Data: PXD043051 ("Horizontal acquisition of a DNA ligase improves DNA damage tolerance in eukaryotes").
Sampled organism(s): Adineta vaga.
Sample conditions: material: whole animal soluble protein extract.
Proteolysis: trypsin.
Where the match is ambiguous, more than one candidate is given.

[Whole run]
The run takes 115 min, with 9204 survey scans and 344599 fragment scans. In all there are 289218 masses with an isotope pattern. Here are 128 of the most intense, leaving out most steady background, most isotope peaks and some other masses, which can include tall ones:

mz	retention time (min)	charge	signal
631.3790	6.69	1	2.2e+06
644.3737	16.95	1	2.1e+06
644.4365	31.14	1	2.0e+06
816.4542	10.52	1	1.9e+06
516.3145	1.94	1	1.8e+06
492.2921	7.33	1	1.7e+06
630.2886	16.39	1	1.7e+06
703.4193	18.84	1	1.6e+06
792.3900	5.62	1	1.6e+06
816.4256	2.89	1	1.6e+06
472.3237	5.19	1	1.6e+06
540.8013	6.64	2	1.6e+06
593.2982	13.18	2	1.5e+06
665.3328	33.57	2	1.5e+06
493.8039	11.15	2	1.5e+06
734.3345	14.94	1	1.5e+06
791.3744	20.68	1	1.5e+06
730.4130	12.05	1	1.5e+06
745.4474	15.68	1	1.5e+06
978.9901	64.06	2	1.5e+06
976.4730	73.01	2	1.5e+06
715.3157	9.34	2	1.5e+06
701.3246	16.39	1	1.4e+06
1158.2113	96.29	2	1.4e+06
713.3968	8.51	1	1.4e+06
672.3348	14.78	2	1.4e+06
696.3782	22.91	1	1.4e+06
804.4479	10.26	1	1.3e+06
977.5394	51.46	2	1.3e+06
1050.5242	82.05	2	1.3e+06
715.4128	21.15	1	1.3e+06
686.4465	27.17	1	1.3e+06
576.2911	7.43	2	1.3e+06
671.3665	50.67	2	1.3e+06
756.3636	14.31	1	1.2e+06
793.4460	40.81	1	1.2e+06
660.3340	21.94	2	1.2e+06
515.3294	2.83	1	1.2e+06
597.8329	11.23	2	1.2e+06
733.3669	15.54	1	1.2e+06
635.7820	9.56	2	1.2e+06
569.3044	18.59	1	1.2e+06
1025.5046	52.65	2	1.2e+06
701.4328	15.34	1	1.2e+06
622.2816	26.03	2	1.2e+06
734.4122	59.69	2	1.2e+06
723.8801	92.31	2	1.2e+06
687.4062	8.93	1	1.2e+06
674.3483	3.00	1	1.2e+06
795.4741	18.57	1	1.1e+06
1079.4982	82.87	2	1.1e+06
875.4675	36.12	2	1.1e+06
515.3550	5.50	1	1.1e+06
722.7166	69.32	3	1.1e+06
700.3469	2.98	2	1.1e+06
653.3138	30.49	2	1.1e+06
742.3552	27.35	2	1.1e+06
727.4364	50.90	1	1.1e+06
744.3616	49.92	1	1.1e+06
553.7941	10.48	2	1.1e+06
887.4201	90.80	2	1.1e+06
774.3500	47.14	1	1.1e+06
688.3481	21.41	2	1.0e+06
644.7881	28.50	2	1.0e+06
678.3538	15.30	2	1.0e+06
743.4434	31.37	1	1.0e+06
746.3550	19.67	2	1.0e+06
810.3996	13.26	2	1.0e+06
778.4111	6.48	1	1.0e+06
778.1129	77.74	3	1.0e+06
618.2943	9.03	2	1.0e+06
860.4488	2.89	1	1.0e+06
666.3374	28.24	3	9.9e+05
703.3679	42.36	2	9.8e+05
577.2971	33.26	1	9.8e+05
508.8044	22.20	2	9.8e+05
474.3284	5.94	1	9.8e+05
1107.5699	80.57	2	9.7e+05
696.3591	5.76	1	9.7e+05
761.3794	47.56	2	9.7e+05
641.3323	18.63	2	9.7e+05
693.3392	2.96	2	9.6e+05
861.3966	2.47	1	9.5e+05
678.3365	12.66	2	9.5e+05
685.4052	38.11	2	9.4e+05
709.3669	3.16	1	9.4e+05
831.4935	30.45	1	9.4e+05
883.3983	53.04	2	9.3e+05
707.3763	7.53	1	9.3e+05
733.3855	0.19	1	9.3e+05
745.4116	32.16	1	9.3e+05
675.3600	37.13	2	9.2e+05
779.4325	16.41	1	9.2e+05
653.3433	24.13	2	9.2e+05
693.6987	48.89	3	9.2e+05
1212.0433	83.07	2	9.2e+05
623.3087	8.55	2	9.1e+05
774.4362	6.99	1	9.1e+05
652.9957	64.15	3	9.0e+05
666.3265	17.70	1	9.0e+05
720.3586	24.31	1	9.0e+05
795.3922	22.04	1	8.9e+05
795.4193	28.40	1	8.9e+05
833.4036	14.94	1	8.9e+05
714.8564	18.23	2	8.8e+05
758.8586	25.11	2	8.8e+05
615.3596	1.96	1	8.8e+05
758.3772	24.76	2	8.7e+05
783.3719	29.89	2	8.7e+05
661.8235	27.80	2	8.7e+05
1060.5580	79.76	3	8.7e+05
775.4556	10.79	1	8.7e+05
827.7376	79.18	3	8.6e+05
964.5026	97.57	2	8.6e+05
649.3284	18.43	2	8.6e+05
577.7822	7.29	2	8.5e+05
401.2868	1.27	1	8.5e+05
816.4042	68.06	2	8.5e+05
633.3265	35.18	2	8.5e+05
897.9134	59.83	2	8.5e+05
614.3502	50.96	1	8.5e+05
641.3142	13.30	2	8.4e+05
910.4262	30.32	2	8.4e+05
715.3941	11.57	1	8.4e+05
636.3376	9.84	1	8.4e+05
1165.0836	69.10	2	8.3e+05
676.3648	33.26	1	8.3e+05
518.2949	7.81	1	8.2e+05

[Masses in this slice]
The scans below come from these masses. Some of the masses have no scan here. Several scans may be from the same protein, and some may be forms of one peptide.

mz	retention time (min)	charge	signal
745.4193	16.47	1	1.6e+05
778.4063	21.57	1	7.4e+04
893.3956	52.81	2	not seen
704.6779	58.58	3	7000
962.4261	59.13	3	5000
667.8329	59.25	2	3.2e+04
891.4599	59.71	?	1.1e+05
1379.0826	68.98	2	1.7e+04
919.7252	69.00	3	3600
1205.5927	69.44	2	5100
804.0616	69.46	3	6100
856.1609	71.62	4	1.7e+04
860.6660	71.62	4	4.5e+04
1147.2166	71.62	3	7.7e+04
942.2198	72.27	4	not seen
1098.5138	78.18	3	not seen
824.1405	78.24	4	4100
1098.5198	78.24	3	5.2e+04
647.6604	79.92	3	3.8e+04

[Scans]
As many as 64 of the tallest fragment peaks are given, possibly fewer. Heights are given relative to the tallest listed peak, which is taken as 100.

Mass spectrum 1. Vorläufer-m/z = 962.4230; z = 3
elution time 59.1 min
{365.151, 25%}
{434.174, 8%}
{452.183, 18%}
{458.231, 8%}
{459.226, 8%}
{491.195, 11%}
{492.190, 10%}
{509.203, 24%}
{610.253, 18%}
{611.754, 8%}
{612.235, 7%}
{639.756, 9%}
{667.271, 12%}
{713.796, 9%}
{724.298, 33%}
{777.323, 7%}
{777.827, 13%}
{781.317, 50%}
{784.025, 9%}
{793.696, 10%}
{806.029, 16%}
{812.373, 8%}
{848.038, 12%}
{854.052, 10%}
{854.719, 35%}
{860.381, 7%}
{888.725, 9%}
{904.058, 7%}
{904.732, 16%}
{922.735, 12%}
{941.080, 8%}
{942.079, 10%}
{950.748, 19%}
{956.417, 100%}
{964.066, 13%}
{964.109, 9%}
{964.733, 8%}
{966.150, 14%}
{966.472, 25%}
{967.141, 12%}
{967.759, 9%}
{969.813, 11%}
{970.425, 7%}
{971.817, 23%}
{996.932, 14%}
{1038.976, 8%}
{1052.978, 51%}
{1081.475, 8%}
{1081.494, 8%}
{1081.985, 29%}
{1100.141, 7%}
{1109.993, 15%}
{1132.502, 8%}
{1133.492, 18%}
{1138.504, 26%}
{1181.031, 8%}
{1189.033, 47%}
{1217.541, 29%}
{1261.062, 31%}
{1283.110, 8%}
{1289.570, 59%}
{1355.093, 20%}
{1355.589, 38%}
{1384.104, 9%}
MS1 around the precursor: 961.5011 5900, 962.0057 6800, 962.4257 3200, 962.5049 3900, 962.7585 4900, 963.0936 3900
Interpreted peaks: {"365.15": "y4", "434.17": "y5-H2O", "452.18": "y5", "458.23": "b4", "491.20": "y6-H2O", "509.20": "y6", "610.25": "y7", "639.76": "b11^2", "667.27": "y8", "724.30": "y9", "777.32": "b13^2", "777.83": "b13^2 iso1", "781.32": "y10", "956.42": "p-H2O^3", "1052.98": "b18^2", "1081.49": "b19^2", "1081.99": "y22-H2O^2", "1109.99": "b20^2", "1138.50": "b21^2", "1189.03": "b22^2", "1217.54": "b23^2", "1261.06": "b24^2", "1289.57": "b25^2", "1355.09": "b26^2", "1355.59": "b26^2 iso1"}
Top hit: KEAESC[+57.0215]DC[+57.0215]LQGFQLTHSLGGGTGSGMGT
Confidence in the match: 90%
Source protein: Tubulin beta chain (VCS650_LOCUS13484, A0A814F3S2, Adineta steineri)

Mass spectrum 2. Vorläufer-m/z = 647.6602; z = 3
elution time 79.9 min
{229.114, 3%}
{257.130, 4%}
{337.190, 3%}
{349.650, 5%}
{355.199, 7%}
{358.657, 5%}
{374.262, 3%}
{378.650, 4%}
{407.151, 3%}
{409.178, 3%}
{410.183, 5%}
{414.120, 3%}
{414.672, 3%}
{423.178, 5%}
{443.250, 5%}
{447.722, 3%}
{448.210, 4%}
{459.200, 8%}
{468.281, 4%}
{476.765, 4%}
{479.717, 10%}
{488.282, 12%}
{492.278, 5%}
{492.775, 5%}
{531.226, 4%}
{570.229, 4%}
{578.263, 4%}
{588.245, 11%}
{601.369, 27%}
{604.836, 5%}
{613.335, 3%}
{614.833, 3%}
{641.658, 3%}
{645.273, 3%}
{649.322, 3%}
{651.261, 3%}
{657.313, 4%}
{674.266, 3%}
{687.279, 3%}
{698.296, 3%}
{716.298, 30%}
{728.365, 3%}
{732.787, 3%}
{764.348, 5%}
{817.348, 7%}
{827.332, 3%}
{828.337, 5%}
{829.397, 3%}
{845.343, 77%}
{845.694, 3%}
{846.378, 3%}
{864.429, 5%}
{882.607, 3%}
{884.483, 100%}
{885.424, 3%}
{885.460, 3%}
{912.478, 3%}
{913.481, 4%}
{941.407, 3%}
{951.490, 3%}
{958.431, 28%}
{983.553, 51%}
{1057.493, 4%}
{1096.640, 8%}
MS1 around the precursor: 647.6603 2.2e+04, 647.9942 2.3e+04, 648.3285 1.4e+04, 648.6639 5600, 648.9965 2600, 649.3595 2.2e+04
Interpreted peaks: {"349.65": "b7-H2O^2", "358.66": "b7^2", "423.18": "b8^2", "459.20": "b4", "479.72": "b9^2", "488.28": "y4", "492.28": "y9^2", "492.78": "y9^2 iso1", "570.23": "b5-H2O", "588.25": "b5", "601.37": "y5", "604.84": "y11-NH3^2", "613.34": "y11^2", "641.66": "p-H2O^3", "645.27": "b6", "698.30": "b7-H2O", "716.30": "b7", "817.35": "a8", "827.33": "b8-H2O", "845.34": "b8", "884.48": "y8", "958.43": "b9", "983.55": "y9", "1057.49": "b10", "1096.64": "y10"}
Top hit: GHYTEGAELVDS[-18.0106]VLDVVR
Confidence in the match: 35%
Competing matches: GHYTEGAELVD[-18.0106]SVLDVVR 25%; GHYTEGAEIVD[-18.0106]SVLDVVR 25%
Source protein: Tubulin beta chain (VCS650_LOCUS13484, A0A814F3S2, Adineta steineri)

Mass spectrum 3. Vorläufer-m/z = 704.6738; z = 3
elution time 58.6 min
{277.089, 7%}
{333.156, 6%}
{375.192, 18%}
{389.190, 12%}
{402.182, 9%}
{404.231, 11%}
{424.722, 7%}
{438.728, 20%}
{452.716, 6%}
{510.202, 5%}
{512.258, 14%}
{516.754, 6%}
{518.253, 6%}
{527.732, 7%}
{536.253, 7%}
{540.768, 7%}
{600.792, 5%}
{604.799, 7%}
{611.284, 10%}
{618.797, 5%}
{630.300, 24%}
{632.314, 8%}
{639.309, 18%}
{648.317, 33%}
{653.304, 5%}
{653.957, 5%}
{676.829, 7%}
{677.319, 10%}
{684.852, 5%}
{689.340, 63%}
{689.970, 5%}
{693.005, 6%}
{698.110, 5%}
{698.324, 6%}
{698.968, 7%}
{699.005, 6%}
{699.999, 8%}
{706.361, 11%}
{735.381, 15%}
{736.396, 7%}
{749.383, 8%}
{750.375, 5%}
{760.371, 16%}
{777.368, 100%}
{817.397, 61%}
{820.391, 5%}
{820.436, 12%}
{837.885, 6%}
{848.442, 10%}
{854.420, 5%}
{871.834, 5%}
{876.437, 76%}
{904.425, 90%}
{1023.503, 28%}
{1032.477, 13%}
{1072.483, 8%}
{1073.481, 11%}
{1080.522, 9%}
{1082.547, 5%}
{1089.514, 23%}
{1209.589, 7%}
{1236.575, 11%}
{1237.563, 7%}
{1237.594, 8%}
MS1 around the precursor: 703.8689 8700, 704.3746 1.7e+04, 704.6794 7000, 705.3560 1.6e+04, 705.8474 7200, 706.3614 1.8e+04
Interpreted peaks: {"333.16": "internal-FGQ", "389.19": "b6^2", "404.23": "y3", "438.73": "b7^2", "452.72": "y9^2", "512.26": "b8^2", "516.75": "y10^2", "536.25": "y11-H2O^2", "540.77": "b9^2", "604.80": "b10^2", "618.80": "y12^2", "630.30": "b5", "632.31": "y5", "639.31": "b11-H2O^2", "648.32": "b11^2", "676.83": "b12^2", "689.34": "y6", "699.01": "p-NH3^3", "760.37": "y7", "777.37": "b6", "817.40": "y8", "848.44": "a7", "876.44": "b7", "904.43": "y9", "1023.50": "b8", "1032.48": "y10", "1072.48": "y11-NH3", "1073.48": "y11-NH3 iso1", "1080.52": "b9", "1089.51": "y11", "1236.58": "y12"}
Top hit: FRPDNFVFGQSGAGNNWAK
Confidence in the match: 99%
Source protein: Tubulin beta chain (VCS650_LOCUS13484, A0A814F3S2, Adineta steineri)

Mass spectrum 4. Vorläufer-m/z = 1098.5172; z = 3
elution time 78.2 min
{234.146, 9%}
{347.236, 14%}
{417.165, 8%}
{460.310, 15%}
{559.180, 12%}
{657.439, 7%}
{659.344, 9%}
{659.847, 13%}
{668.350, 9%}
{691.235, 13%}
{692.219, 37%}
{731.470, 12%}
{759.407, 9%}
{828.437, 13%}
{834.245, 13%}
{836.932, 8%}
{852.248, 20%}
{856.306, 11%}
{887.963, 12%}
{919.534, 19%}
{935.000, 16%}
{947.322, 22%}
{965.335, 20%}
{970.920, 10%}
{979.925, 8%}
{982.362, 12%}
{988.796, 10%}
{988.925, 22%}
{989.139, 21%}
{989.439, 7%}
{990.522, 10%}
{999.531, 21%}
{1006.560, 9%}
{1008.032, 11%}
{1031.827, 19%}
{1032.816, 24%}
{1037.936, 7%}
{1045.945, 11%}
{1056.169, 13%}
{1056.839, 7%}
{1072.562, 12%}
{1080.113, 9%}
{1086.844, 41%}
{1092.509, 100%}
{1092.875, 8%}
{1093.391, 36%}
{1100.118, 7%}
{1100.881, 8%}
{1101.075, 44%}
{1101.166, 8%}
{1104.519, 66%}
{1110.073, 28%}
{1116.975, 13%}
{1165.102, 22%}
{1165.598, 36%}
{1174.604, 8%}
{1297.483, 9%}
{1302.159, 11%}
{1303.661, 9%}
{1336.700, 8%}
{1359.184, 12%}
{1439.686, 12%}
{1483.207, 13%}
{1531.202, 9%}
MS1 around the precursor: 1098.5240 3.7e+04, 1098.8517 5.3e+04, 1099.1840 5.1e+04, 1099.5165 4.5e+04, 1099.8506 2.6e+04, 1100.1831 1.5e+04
Interpreted peaks: {"234.15": "y2", "417.17": "b4", "460.31": "y4", "559.18": "b5-H2O", "659.34": "y15-H2O^2", "659.85": "y15-H2O^2 iso1", "668.35": "y15^2", "692.22": "b6", "731.47": "y7", "759.41": "y17-H2O^2", "834.25": "b7-H2O", "836.93": "y18^2", "852.25": "b7", "919.53": "y9", "935.00": "y20^2", "947.32": "b8-H2O", "965.34": "b8", "970.92": "b17-H2O^2", "979.93": "b17^2", "990.52": "y21-NH3^2", "1006.56": "y10", "1031.83": "y30^3", "1072.56": "y22^2", "1092.51": "p-H2O^3", "1093.39": "b9", "1101.08": "y23^2", "1165.10": "y24^2", "1165.60": "y24^2 iso1", "1297.48": "b11", "1359.18": "y27^2"}
Top hit: EAESC[+57.0215]DC[+57.0215]LQGFQLT[-18.0106]HSLGGGTGSGMGTLLISK
Confidence in the match: 55%
Competing matches: EAESC[+57.0215]DC[+57.0215]LQGFQLTHSLGGGT[-18.0106]GSGMGTLLISK 20%; EAESC[+57.0215]DC[+57.0215]LQGFQLTHS[-18.0106]LGGGTGSGMGTLLISK 10%
Source protein: Tubulin beta chain (VCS650_LOCUS13484, A0A814F3S2, Adineta steineri)

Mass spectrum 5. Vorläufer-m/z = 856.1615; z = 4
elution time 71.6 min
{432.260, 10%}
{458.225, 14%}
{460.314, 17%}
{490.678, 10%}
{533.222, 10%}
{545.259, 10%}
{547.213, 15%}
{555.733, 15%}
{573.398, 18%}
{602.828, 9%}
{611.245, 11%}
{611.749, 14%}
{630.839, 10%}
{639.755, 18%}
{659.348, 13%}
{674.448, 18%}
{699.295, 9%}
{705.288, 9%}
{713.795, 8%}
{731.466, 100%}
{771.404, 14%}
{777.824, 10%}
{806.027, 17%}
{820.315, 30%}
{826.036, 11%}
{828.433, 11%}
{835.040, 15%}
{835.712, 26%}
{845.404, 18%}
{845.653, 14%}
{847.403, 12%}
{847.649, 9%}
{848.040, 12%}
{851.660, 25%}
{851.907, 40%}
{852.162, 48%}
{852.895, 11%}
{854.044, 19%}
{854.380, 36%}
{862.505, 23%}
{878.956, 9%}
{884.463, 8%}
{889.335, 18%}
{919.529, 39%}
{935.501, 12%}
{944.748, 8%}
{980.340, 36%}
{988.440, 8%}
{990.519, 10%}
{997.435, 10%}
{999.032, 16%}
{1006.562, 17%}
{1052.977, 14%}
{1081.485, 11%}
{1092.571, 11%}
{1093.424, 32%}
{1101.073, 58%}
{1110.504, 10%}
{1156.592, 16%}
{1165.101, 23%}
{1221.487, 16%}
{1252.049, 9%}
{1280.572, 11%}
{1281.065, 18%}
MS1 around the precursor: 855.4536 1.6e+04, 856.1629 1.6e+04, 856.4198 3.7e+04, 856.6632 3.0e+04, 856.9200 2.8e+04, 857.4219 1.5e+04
Relative to scan 1, the neutral mass is about 536.37 Da heavier. The peaks in common include scan 1's b4, b11^2, b18^2 and b19^2.
Interpreted peaks: {"458.23": "b4", "460.31": "y4", "490.68": "b8^2", "545.26": "b5", "547.21": "b9^2", "573.40": "y5", "611.25": "b10^2", "611.75": "b10^2 iso1", "630.84": "y14^2", "639.76": "b11^2", "659.35": "y15^2", "674.45": "y6", "705.29": "b6", "731.47": "y7", "806.03": "b23^3", "820.32": "b7", "835.04": "b24^3", "851.66": "p-H2O^4", "851.91": "p-NH3^4", "852.16": "p-NH3^4 iso1", "854.04": "b25^3", "854.38": "b25^3 iso1", "862.51": "y8", "919.53": "y9", "980.34": "b8", "990.52": "y21-NH3^2", "999.03": "y21^2", "1006.56": "y10", "1052.98": "b18^2", "1081.49": "b19^2", "1092.57": "y23-NH3^2", "1093.42": "b9", "1101.07": "y23^2", "1156.59": "y24-NH3^2", "1165.10": "y24^2", "1221.49": "b10", "1252.05": "b24^2", "1280.57": "b25^2", "1281.07": "b25^2 iso1"}
Top hit: KEAESC[+57.0215]DC[+57.0215]LQGFQLTHSLGGGT[-18.0106]GSGMGTLLISK
Confidence in the match: 80%
Source protein: Tubulin beta chain (VCS650_LOCUS13484, A0A814F3S2, Adineta steineri), if the peptide is right

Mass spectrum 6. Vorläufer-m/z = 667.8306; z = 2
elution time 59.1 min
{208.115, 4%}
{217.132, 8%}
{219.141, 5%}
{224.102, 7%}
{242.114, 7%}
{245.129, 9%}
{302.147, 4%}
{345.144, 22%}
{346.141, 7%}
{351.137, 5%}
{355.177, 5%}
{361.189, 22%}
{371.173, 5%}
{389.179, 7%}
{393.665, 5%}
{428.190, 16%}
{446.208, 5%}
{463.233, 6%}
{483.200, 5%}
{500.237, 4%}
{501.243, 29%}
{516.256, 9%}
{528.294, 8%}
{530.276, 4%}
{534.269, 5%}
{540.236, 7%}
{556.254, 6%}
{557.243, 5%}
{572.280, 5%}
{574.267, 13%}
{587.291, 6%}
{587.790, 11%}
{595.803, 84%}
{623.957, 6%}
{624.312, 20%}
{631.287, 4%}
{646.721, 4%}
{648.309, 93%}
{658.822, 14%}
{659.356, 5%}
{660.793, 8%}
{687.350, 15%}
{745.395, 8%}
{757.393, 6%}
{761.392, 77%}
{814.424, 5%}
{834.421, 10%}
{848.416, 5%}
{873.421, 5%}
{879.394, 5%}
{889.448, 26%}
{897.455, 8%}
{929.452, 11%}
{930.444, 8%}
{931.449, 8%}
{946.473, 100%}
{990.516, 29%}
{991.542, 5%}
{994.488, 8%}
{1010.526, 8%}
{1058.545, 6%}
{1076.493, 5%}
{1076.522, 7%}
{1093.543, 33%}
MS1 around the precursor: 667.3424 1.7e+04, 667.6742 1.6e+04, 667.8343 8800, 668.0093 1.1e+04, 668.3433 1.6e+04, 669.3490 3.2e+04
Interpreted peaks: {"217.13": "internal-PF-CO", "224.10": "b3-H2O", "242.11": "b3", "245.13": "internal-PF", "345.14": "y3", "361.19": "a4", "371.17": "b4-H2O", "389.18": "b4", "428.19": "b5-H2O", "446.21": "b5", "501.24": "y4", "516.26": "internal-FRPD", "556.25": "b6-H2O", "557.24": "b6-NH3", "574.27": "b6", "587.29": "y10-NH3^2", "595.80": "y10^2", "624.31": "y11^2", "631.29": "y5-NH3", "648.31": "y5", "658.82": "p-H2O^2", "659.36": "a7", "687.35": "b7", "761.39": "y6", "834.42": "b8", "889.45": "y7", "929.45": "y8-NH3", "946.47": "y8", "990.52": "b9", "1076.52": "y9-NH3", "1093.54": "y9"}
Top hit: SGPFGQLFRPDN
Confidence in the match: 99%
Source protein: Tubulin beta chain (VCS650_LOCUS13484, A0A814F3S2, Adineta steineri)

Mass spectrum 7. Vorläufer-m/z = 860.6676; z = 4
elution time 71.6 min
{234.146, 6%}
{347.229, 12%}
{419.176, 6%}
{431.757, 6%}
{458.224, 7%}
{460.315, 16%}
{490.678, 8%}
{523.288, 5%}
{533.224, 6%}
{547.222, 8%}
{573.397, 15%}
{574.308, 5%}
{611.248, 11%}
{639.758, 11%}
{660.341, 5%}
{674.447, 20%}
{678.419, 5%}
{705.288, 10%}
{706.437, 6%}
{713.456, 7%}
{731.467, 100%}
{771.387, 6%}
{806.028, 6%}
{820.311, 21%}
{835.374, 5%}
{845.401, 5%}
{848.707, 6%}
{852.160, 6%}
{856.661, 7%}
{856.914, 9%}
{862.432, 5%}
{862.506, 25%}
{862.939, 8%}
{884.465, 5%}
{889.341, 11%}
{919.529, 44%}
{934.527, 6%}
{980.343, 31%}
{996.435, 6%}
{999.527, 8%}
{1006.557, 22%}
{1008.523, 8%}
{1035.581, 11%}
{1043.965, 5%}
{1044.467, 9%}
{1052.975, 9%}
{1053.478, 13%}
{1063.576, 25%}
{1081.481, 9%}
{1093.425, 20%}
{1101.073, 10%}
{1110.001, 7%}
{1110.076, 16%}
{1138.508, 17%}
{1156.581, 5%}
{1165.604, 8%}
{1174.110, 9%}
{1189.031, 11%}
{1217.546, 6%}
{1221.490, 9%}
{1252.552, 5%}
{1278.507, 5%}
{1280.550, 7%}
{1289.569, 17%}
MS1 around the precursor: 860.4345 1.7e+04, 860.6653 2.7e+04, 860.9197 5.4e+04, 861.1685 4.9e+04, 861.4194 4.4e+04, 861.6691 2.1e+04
Relative to scan 1, the neutral mass is about 554.39 Da heavier. Recurring here: that scan's b11^2, b18^2, b19^2, b20^2, b21^2, b22^2, b23^2 and b25^2. Shifted by that mass: that scan's y4 to 919.53 (y9 here), y5 to 1006.56 (y10 here), y6 to 1063.58 (y11 here).
Interpreted peaks: {"234.15": "y2", "347.23": "y3", "431.76": "y8^2", "458.22": "b4", "460.32": "y4", "490.68": "b8^2", "523.29": "y11-H2O^2", "547.22": "b9^2", "573.40": "y5", "574.31": "y12-NH3^2", "611.25": "b10^2", "639.76": "b11^2", "674.45": "y6", "705.29": "b6", "713.46": "y7-H2O", "731.47": "y7", "820.31": "b7", "862.51": "y8", "919.53": "y9", "980.34": "b8", "996.44": "b17^2", "999.53": "y21-NH3^2", "1006.56": "y10", "1043.97": "b18-H2O^2", "1044.47": "b18-NH3^2", "1052.98": "b18^2", "1053.48": "b18^2 iso1", "1063.58": "y11", "1081.48": "b19^2", "1093.43": "b9", "1101.07": "y23-H2O^2", "1110.00": "b20^2", "1110.08": "y23^2", "1138.51": "b21^2", "1165.60": "y24-NH3^2", "1174.11": "y24^2", "1189.03": "b22^2", "1217.55": "b23^2", "1221.49": "b10", "1252.55": "b24-NH3^2", "1278.51": "b11", "1280.55": "b25-H2O^2", "1289.57": "b25^2"}
Top hit: KEAESC[+57.0215]DC[+57.0215]LQGFQLTHSLGGGTGSGMGTLLISK
Confidence in the match: 99%
Source protein: Tubulin beta chain (VCS650_LOCUS13484, A0A814F3S2, Adineta steineri)

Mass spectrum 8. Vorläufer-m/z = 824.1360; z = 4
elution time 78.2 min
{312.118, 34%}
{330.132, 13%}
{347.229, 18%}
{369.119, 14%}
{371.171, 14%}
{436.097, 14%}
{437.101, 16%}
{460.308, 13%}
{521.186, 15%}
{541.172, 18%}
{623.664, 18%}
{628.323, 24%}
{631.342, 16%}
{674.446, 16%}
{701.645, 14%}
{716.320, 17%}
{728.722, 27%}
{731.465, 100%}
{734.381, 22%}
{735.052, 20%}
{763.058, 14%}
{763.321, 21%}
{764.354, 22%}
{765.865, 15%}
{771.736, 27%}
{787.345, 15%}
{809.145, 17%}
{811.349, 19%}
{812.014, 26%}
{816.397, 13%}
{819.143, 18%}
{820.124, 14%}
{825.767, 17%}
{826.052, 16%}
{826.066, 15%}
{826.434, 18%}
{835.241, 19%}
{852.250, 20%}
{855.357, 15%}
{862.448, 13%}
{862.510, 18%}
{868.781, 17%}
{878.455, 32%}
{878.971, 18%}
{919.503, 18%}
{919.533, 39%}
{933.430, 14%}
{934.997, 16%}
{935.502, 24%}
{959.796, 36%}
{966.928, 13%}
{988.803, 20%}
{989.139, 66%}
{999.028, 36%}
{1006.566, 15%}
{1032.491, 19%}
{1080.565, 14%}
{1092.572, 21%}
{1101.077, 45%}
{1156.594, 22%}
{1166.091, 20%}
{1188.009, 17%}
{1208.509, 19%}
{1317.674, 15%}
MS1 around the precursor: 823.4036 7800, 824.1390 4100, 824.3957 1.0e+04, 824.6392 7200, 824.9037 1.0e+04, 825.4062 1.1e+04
Interpreted peaks: {"312.12": "b3-H2O", "330.13": "b3", "347.23": "y3", "436.10": "internal-C[+57.0215]DC[+57.0215]", "460.31": "y4", "623.66": "y20^3", "674.45": "y6", "731.47": "y7", "734.38": "y23^3", "852.25": "b7", "862.51": "y8", "878.46": "y19^2", "919.53": "y9", "935.00": "y20^2", "935.50": "y20^2 iso1", "959.80": "y28^3", "988.80": "y29^3", "989.14": "y29^3 iso1", "999.03": "y21^2", "1006.57": "y10", "1092.57": "y23-NH3^2", "1101.08": "y23^2", "1156.59": "y24-NH3^2", "1188.01": "b23^2", "1317.67": "y15"}
Top hit: EAESC[+57.0215]DC[+57.0215]LQGFQLTHSLGGGT[-18.0106]GSGMGTLLISK
Confidence in the match: 20%
Competing matches: EAESC[+57.0215]DC[+57.0215]LQGFQLT[-18.0106]HSLGGGTGSGMGTLLISK 5%; EAESC[+57.0215]DC[+57.0215]LQGFQLTHS[-18.0106]LGGGTGSGMGTLLISK 5%
Source protein: Tubulin beta chain (VCS650_LOCUS13484, A0A814F3S2, Adineta steineri), if the peptide is right

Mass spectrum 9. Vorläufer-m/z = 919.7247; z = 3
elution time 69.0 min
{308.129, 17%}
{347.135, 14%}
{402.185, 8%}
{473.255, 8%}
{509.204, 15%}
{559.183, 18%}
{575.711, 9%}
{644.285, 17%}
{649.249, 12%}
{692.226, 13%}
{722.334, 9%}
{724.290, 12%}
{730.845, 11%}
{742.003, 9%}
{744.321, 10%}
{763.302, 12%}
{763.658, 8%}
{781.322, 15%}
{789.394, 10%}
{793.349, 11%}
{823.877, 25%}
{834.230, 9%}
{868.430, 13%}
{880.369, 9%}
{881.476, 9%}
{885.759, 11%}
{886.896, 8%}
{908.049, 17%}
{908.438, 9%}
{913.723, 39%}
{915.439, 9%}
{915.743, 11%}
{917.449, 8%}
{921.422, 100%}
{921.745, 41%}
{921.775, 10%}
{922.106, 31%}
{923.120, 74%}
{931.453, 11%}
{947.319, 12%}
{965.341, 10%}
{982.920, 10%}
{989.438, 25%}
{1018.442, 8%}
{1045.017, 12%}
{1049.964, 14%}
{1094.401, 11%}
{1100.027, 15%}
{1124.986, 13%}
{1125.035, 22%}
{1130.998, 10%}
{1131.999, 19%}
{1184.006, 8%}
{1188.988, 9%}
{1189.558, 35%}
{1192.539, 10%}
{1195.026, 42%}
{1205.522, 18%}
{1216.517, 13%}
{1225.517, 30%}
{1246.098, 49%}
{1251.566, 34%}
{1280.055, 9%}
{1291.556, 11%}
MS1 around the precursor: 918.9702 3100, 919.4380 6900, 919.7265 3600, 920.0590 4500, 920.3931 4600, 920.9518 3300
Relative to scan 1, this peptide measures about 128.09 Da lighter. Shared peaks include scan 1's y6, y9 and y10. Shifted by that mass, divided by the ion's charge: scan 1's b22^2 to 1124.99 (b21^2 here), b25^2 to 1225.52 (b24^2 here).
Interpreted peaks: {"308.13": "y3", "347.14": "y4-H2O", "509.20": "y6", "559.18": "b5-H2O", "649.25": "y8-H2O", "692.23": "b6", "722.33": "y16-NH3^2", "724.29": "y9", "730.85": "y16^2", "763.30": "y10-H2O", "781.32": "y10", "823.88": "y18-H2O^2", "834.23": "b7-H2O", "880.37": "b15-NH3^2", "913.72": "p-H2O^3", "947.32": "b8-H2O", "965.34": "b8", "1124.99": "b21^2", "1205.52": "y24-H2O^2", "1216.52": "b24-H2O^2", "1225.52": "b24^2"}
Top hit: EAESC[+57.0215]DC[+57.0215]LQGFQLTHSLGGGTGSGMGT
Confidence in the match: 90%
Source protein: Tubulin beta chain (VCS650_LOCUS13484, A0A814F3S2, Adineta steineri)

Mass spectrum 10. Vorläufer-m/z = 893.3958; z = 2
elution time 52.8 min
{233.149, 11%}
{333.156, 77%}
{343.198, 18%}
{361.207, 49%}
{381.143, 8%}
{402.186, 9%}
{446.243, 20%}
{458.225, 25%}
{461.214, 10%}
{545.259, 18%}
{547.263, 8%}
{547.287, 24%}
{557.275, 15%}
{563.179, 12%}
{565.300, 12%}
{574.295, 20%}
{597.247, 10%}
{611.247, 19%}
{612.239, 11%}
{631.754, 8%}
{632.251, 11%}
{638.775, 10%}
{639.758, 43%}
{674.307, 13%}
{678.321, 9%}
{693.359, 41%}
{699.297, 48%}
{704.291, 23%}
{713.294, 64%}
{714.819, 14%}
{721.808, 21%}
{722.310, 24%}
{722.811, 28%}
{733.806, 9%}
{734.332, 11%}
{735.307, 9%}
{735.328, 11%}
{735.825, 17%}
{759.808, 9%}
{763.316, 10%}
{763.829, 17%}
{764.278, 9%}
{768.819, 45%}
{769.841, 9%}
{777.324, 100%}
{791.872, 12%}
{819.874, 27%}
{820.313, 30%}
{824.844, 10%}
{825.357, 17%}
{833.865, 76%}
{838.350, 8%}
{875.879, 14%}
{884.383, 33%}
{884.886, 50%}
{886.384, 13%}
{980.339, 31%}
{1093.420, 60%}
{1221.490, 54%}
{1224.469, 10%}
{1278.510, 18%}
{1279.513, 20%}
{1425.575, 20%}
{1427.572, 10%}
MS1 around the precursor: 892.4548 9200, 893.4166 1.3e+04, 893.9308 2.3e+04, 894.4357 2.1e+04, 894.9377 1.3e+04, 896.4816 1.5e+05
Relative to scan 1, the neutral mass is about 1099.47 Da lighter. Shared peaks include that scan's b4, b11^2 and b13^2.
Interpreted peaks: {"233.15": "y2", "333.16": "internal-QGF", "343.20": "y3-H2O", "361.21": "y3", "446.24": "internal-LQGF", "458.23": "b4", "461.21": "internal-QGFQ", "545.26": "b5", "547.29": "y5-H2O", "565.30": "y5", "611.25": "b10^2", "639.76": "b11^2", "693.36": "y6", "704.29": "b12-H2O^2", "713.29": "b12^2", "768.82": "b13-NH3^2", "777.32": "b13^2", "820.31": "b7", "825.36": "b14-NH3^2", "833.87": "b14^2", "884.38": "p-H2O^2", "884.89": "p-NH3^2", "980.34": "b8", "1093.42": "b9", "1221.49": "b10", "1278.51": "b11", "1279.51": "b11 iso1", "1425.58": "b12"}
Top hit: KEAESC[+57.0215]DC[+57.0215]LQGFQLT
Confidence in the match: 99%
Source protein: Tubulin beta chain (VCS650_LOCUS13484, A0A814F3S2, Adineta steineri)

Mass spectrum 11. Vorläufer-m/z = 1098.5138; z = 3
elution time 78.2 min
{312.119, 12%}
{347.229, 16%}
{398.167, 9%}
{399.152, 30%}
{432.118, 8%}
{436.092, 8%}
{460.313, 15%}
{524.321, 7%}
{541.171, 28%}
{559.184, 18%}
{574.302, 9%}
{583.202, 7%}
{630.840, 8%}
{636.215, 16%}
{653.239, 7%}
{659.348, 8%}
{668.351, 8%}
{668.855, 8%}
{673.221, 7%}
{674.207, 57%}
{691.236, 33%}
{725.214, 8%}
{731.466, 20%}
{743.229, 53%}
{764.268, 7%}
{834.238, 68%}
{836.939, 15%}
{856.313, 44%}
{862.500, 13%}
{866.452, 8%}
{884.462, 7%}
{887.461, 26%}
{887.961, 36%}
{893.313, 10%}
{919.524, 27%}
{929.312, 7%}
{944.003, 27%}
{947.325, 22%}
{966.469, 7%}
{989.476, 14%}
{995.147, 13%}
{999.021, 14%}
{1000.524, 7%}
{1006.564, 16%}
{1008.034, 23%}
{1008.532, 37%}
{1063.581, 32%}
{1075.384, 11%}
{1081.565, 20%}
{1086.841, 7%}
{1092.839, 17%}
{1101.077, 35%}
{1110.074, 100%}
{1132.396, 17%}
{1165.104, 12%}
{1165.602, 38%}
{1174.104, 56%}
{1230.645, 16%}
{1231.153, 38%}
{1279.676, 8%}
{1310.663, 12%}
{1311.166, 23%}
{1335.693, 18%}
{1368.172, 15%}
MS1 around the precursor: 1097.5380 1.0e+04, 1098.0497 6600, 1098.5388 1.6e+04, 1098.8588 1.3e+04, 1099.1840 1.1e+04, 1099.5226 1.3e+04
Against scan 7, this peptide measures about 146.12 Da lighter. Shared peaks include scan 7's y4, y7, y8, y9, y10, y11, y23^2 and y24^2. Moved by the same mass: scan 7's b8 to 834.24 (b7 here), b10 to 1075.38 (b9 here), b11 to 1132.40 (b10 here).
Interpreted peaks: {"312.12": "b3", "347.23": "y3", "399.15": "b4", "436.09": "internal-C[+57.0215]DC[+57.0215]", "460.31": "y4", "541.17": "b5-H2O", "559.18": "b5", "574.30": "y12-NH3^2", "630.84": "y14-H2O^2", "659.35": "y15-H2O^2", "668.35": "y15^2", "668.86": "y15^2 iso1", "674.21": "b6", "731.47": "y7", "834.24": "b7", "836.94": "y18^2", "862.50": "y8", "887.46": "y19^2", "887.96": "y19^2 iso1", "919.52": "y9", "929.31": "b8-H2O", "944.00": "y20^2", "947.33": "b8", "999.02": "y21-H2O^2", "1006.56": "y10", "1008.03": "y21^2", "1008.53": "y21^2 iso1", "1063.58": "y11", "1075.38": "b9", "1081.57": "y22^2", "1092.84": "p-NH3^3", "1101.08": "y23-H2O^2", "1110.07": "y23^2", "1132.40": "b10", "1165.10": "y24-H2O^2", "1165.60": "y24-NH3^2", "1174.10": "y24^2", "1230.65": "y25^2", "1231.15": "y25^2 iso1", "1310.66": "y26^2", "1311.17": "y26^2 iso1", "1335.69": "y15", "1368.17": "y27^2"}
Top hit: [-18.0106]-EAESC[+57.0215]DC[+57.0215]LQGFQLTHSLGGGTGSGMGTLLISK
Confidence in the match: 75%
Source protein: Tubulin beta chain (VCS650_LOCUS13484, A0A814F3S2, Adineta steineri), if the peptide is right

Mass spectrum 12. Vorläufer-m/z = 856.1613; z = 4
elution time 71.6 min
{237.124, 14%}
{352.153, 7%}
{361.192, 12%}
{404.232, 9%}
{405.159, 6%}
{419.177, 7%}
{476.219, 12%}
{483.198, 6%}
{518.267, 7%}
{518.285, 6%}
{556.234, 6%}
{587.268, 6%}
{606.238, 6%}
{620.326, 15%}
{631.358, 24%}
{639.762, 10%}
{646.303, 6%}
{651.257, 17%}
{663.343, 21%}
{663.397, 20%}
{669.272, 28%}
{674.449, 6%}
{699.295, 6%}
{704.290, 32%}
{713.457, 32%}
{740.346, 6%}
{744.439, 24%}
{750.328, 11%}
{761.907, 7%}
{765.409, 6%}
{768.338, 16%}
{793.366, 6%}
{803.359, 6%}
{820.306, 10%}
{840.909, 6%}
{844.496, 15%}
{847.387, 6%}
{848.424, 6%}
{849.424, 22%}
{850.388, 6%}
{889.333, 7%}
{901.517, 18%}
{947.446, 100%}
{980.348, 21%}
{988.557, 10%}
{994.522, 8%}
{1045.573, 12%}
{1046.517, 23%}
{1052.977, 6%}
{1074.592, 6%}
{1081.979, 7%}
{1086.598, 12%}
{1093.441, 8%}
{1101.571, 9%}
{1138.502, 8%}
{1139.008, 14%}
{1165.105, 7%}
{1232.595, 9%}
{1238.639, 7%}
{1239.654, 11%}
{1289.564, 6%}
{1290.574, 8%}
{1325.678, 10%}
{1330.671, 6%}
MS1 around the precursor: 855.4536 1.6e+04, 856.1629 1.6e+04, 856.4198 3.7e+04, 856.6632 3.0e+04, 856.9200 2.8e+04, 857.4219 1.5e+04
Interpreted peaks: {"639.76": "b11^2", "704.29": "b12-H2O^2", "713.46": "y7", "740.35": "b20^3", "820.31": "b7", "844.50": "y8", "901.52": "y9", "980.35": "b8", "988.56": "y10", "1045.57": "y11", "1052.98": "b18^2", "1093.44": "b9", "1138.50": "b21^2", "1139.01": "b21^2 iso1", "1165.11": "y24^2", "1289.56": "b25^2"}
Top hit: KEAESC[+57.0215]DC[+57.0215]LQGFQLTHSLGGGTGSGMGT[-18.0106]LLISK
Confidence in the match: 20%
Competing matches: KEAESC[+57.0215]DC[+57.0215]LQGFQLTHSLGGGTGSGMGTLLIS[-18.0106]K 15%
Source protein: Tubulin beta chain (VCS650_LOCUS13484, A0A814F3S2, Adineta steineri), if the peptide is right

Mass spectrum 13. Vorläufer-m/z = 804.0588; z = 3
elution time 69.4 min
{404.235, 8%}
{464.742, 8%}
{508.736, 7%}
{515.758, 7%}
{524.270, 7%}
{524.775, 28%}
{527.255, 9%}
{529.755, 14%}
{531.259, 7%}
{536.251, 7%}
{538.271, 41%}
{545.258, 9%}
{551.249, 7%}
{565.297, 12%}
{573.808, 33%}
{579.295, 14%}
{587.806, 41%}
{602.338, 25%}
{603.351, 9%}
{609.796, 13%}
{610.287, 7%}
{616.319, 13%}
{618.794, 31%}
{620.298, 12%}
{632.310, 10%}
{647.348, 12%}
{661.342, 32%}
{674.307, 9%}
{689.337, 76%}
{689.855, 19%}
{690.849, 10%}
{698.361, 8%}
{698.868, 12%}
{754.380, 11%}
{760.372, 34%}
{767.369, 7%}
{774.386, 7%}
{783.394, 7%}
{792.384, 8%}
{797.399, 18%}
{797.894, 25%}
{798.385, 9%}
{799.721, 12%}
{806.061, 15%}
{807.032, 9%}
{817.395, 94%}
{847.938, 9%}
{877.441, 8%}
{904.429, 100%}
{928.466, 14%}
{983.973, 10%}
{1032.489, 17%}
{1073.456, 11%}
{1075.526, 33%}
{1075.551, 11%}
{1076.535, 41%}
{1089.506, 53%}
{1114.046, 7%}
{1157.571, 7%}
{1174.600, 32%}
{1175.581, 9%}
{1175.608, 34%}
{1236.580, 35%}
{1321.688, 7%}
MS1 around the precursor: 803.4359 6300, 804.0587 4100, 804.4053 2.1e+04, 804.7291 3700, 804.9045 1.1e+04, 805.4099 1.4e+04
Compared with scan 3, this peptide measures about 298.16 Da heavier. Shared peaks include scan 3's y6, y7, y8, y9, y10, y11, y12 and y12^2. Moved by the same mass, divided by the ion's charge: that scan's b5 to 928.47 (b8 here), b6 to 1075.53 (b9 here), b6^2 to 538.27 (b9^2 here), b7 to 1174.60 (b10 here), b7^2 to 587.81 (b10^2 here).
Interpreted peaks: {"404.24": "y3", "464.74": "b8^2", "529.76": "b9-NH3^2", "536.25": "y11-H2O^2", "538.27": "b9^2", "545.26": "y11^2", "579.30": "b10-NH3^2", "587.81": "b10^2", "602.34": "b5", "609.80": "y12-H2O^2", "610.29": "y12-NH3^2", "618.79": "y12^2", "632.31": "y5", "661.34": "b11^2", "689.34": "y6", "689.86": "b12^2", "760.37": "y7", "797.40": "b14^2", "797.89": "b14^2 iso1", "798.39": "p-NH3^3", "817.40": "y8", "904.43": "y9", "928.47": "b8", "1032.49": "y10", "1075.53": "b9", "1076.54": "b9 iso1", "1089.51": "y11", "1157.57": "b10-NH3", "1174.60": "b10", "1175.61": "b10 iso1", "1236.58": "y12", "1321.69": "b11"}
Top hit: GQLFRPDNFVFGQSGAGNNWAK
Confidence in the match: 99%
Source protein: Tubulin beta chain (VCS650_LOCUS13484, A0A814F3S2, Adineta steineri)

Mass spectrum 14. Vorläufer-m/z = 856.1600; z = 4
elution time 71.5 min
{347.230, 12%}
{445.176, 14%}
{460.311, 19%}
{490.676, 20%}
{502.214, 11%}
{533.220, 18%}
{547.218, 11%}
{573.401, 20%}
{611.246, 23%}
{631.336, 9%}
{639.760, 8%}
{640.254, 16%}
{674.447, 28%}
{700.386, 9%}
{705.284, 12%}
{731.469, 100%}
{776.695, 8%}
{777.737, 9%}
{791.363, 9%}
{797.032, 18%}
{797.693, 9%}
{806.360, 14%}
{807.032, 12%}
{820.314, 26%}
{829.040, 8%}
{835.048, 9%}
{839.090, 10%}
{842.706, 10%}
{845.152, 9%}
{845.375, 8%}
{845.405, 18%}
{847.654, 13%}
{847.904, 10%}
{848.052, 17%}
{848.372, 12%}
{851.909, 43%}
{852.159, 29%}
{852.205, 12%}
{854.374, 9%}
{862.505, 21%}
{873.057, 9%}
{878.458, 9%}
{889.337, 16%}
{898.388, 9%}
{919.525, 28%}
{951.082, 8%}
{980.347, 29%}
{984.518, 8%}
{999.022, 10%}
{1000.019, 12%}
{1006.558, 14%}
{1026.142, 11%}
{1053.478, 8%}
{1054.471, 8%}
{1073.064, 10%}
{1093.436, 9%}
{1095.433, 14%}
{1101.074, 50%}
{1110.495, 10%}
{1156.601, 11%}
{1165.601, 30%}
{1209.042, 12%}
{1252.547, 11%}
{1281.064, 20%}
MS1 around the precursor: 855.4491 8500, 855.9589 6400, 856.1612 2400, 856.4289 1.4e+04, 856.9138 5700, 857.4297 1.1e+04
Interpreted peaks: {"347.23": "y3", "460.31": "y4", "490.68": "b8^2", "547.22": "b9^2", "573.40": "y5", "611.25": "b10^2", "631.34": "y14-NH3^2", "639.76": "b11^2", "674.45": "y6", "705.28": "b6", "731.47": "y7", "820.31": "b7", "835.05": "b24^3", "851.91": "p-NH3^4", "852.16": "p-NH3^4 iso1", "862.51": "y8", "878.46": "y19^2", "919.53": "y9", "980.35": "b8", "999.02": "y21^2", "1006.56": "y10", "1093.44": "b9", "1101.07": "y23^2", "1156.60": "y24-NH3^2"}
Top hit: KEAESC[+57.0215]DC[+57.0215]LQGFQLT[-18.0106]HSLGGGTGSGMGTLLISK
Confidence in the match: 15%
Competing matches: KEAESC[+57.0215]DC[+57.0215]LQGFQLTHSLGGGT[-18.0106]GSGMGTLLISK 15%; KEAESC[+57.0215]DC[+57.0215]LQGFQLTHS[-18.0106]LGGGTGSGMGTLLISK 10%
Source protein: Tubulin beta chain (VCS650_LOCUS13484, A0A814F3S2, Adineta steineri), if the peptide is right

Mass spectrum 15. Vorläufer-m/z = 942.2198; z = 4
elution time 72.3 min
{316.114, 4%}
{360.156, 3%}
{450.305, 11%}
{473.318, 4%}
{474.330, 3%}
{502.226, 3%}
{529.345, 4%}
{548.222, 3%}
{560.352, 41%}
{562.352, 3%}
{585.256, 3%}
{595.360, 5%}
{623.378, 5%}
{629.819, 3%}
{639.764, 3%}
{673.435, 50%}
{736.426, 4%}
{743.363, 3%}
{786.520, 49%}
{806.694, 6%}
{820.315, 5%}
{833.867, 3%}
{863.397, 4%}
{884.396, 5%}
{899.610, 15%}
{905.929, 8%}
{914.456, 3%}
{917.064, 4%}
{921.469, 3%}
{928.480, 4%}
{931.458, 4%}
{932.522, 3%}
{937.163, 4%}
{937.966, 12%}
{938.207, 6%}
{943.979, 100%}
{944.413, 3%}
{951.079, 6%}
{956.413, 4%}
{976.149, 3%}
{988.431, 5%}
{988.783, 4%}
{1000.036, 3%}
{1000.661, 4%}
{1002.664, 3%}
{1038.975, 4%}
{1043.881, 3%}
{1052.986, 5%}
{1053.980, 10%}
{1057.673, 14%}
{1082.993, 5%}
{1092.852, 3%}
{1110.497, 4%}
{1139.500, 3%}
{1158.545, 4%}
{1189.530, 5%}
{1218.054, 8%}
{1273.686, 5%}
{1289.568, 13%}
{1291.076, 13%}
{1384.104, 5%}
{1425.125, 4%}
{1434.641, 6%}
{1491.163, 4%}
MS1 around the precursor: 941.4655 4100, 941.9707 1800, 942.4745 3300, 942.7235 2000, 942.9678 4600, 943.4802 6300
Interpreted peaks: {"450.31": "y7^2", "473.32": "y3", "529.35": "y9^2", "560.35": "y4", "623.38": "y11^2", "639.76": "b11^2", "673.44": "y5", "786.52": "y6", "820.32": "b7", "833.87": "b14^2", "884.40": "b15^2", "899.61": "y7", "937.97": "p-NH3^4", "944.41": "b16-NH3^2", "956.41": "b28^3", "1000.04": "y20^2", "1000.66": "y8", "1052.99": "b18^2", "1057.67": "y9", "1289.57": "b25^2", "1425.13": "b28-H2O^2"}
Top hit: KEAESC[+57.0215]DC[+57.0215]LQGFQLTHSLGGGTGSGMGTLLISK[+57.0215]IR
Confidence in the match: 40%
Source protein: Tubulin beta chain (VCS650_LOCUS13484, A0A814F3S2, Adineta steineri), if the peptide is right

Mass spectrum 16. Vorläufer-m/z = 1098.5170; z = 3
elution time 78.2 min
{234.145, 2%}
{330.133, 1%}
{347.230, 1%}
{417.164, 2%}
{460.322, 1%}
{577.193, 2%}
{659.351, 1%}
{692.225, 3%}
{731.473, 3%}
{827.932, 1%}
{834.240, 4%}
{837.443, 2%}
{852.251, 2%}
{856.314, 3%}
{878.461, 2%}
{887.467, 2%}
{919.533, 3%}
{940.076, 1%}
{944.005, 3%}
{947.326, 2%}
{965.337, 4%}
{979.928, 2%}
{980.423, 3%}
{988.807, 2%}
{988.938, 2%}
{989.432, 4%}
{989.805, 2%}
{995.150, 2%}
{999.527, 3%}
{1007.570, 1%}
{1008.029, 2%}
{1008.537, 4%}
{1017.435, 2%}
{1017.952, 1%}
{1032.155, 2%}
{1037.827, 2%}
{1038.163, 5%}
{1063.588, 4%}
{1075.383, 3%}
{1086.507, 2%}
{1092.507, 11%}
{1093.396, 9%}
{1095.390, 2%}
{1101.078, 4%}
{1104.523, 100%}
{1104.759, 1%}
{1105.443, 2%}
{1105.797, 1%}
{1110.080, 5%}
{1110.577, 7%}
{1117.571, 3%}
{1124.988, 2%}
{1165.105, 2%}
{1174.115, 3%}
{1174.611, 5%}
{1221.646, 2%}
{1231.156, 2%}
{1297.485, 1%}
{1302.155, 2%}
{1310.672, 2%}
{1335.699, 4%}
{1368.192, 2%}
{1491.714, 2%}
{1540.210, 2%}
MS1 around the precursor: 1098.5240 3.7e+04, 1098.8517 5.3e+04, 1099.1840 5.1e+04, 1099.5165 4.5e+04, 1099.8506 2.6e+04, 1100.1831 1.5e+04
Relative to scan 7, this peptide measures about 146.11 Da lighter. Shared peaks include scan 7's y2, y3, y7, y9 and y11. Moved by the same mass, divided by the ion's charge: scan 7's b18^2 to 979.93 (b17^2 here), y24^2 to 1101.08 (y23^2 here).
Interpreted peaks: {"234.15": "y2", "330.13": "b3", "347.23": "y3", "417.16": "b4", "577.19": "b5", "659.35": "y15-H2O^2", "692.23": "b6", "731.47": "y7", "827.93": "y18^2", "834.24": "b7-H2O", "852.25": "b7", "878.46": "y19^2", "919.53": "y9", "947.33": "b8-H2O", "965.34": "b8", "979.93": "b17^2", "980.42": "b17^2 iso1", "988.81": "y29^3", "1063.59": "y11", "1075.38": "b9-H2O", "1092.51": "p-H2O^3", "1093.40": "b9", "1101.08": "y23^2", "1165.11": "y24^2", "1221.65": "y13", "1297.49": "b11", "1335.70": "y15"}
Top hit: EAESC[+57.0215]DC[+57.0215]LQGFQLTHS[-18.0106]LGGGTGSGMGTLLISK
Confidence in the match: 60%
Competing matches: EAESC[+57.0215]DC[+57.0215]LQGFQLT[-18.0106]HSLGGGTGSGMGTLLISK 15%; EAESC[+57.0215]DC[+57.0215]LQGFQLTHSLGGGT[-18.0106]GSGMGTLLISK 10%
Source protein: Tubulin beta chain (VCS650_LOCUS13484, A0A814F3S2, Adineta steineri), if the peptide is right

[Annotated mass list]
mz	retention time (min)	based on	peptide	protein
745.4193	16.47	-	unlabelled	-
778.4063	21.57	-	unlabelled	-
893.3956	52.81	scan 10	KEAESC[+57.0215]DC[+57.0215]LQGFQLT	Tubulin beta chain (A0A814F3S2)
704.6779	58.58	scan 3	FRPDNFVFGQSGAGNNWAK	Tubulin beta chain (A0A814F3S2)
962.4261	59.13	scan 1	KEAESC[+57.0215]DC[+57.0215]LQGFQLTHSLGGGTGSGMGT	Tubulin beta chain (A0A814F3S2)
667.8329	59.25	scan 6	SGPFGQLFRPDN	Tubulin beta chain (A0A814F3S2)
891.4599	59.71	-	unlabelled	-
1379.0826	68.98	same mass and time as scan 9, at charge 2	EAESC[+57.0215]DC[+57.0215]LQGFQLTHSLGGGTGSGMGT	Tubulin beta chain (A0A814F3S2)
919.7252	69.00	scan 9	EAESC[+57.0215]DC[+57.0215]LQGFQLTHSLGGGTGSGMGT	Tubulin beta chain (A0A814F3S2)
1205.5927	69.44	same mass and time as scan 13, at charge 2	GQLFRPDNFVFGQSGAGNNWAK	Tubulin beta chain (A0A814F3S2)
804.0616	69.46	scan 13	GQLFRPDNFVFGQSGAGNNWAK	Tubulin beta chain (A0A814F3S2)
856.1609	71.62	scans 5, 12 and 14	KEAESC[+57.0215]DC[+57.0215]LQGFQLTHSLGGGT[-18.0106]GSGMGTLLISK (uncertain)	Tubulin beta chain (A0A814F3S2), if the peptide is right
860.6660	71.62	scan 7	KEAESC[+57.0215]DC[+57.0215]LQGFQLTHSLGGGTGSGMGTLLISK	Tubulin beta chain (A0A814F3S2)
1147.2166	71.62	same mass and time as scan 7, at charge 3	KEAESC[+57.0215]DC[+57.0215]LQGFQLTHSLGGGTGSGMGTLLISK	Tubulin beta chain (A0A814F3S2)
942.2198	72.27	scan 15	KEAESC[+57.0215]DC[+57.0215]LQGFQLTHSLGGGTGSGMGTLLISK[+57.0215]IR (only a guess)	Tubulin beta chain (A0A814F3S2), if the peptide is right
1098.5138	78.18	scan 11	[-18.0106]-EAESC[+57.0215]DC[+57.0215]LQGFQLTHSLGGGTGSGMGTLLISK (uncertain)	Tubulin beta chain (A0A814F3S2), if the peptide is right
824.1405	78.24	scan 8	EAESC[+57.0215]DC[+57.0215]LQGFQLTHSLGGGT[-18.0106]GSGMGTLLISK (only a guess)	Tubulin beta chain (A0A814F3S2), if the peptide is right
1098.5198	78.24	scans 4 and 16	EAESC[+57.0215]DC[+57.0215]LQGFQLTHS[-18.0106]LGGGTGSGMGTLLISK (uncertain)	Tubulin beta chain (A0A814F3S2), if the peptide is right
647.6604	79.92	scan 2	GHYTEGAELVDS[-18.0106]VLDVVR (site uncertain)	Tubulin beta chain (A0A814F3S2)

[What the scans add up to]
- Scans 1, 2, 3, 4, 6, 7, 9, 10 and 13: 9 peptides of Tubulin beta chain (VCS650_LOCUS13484, A0A814F3S2, Adineta steineri). These scans cover residues 78-154 of its 445 residues. Scans 5, 8, 11, 12, 14, 15 and 16 may belong here too.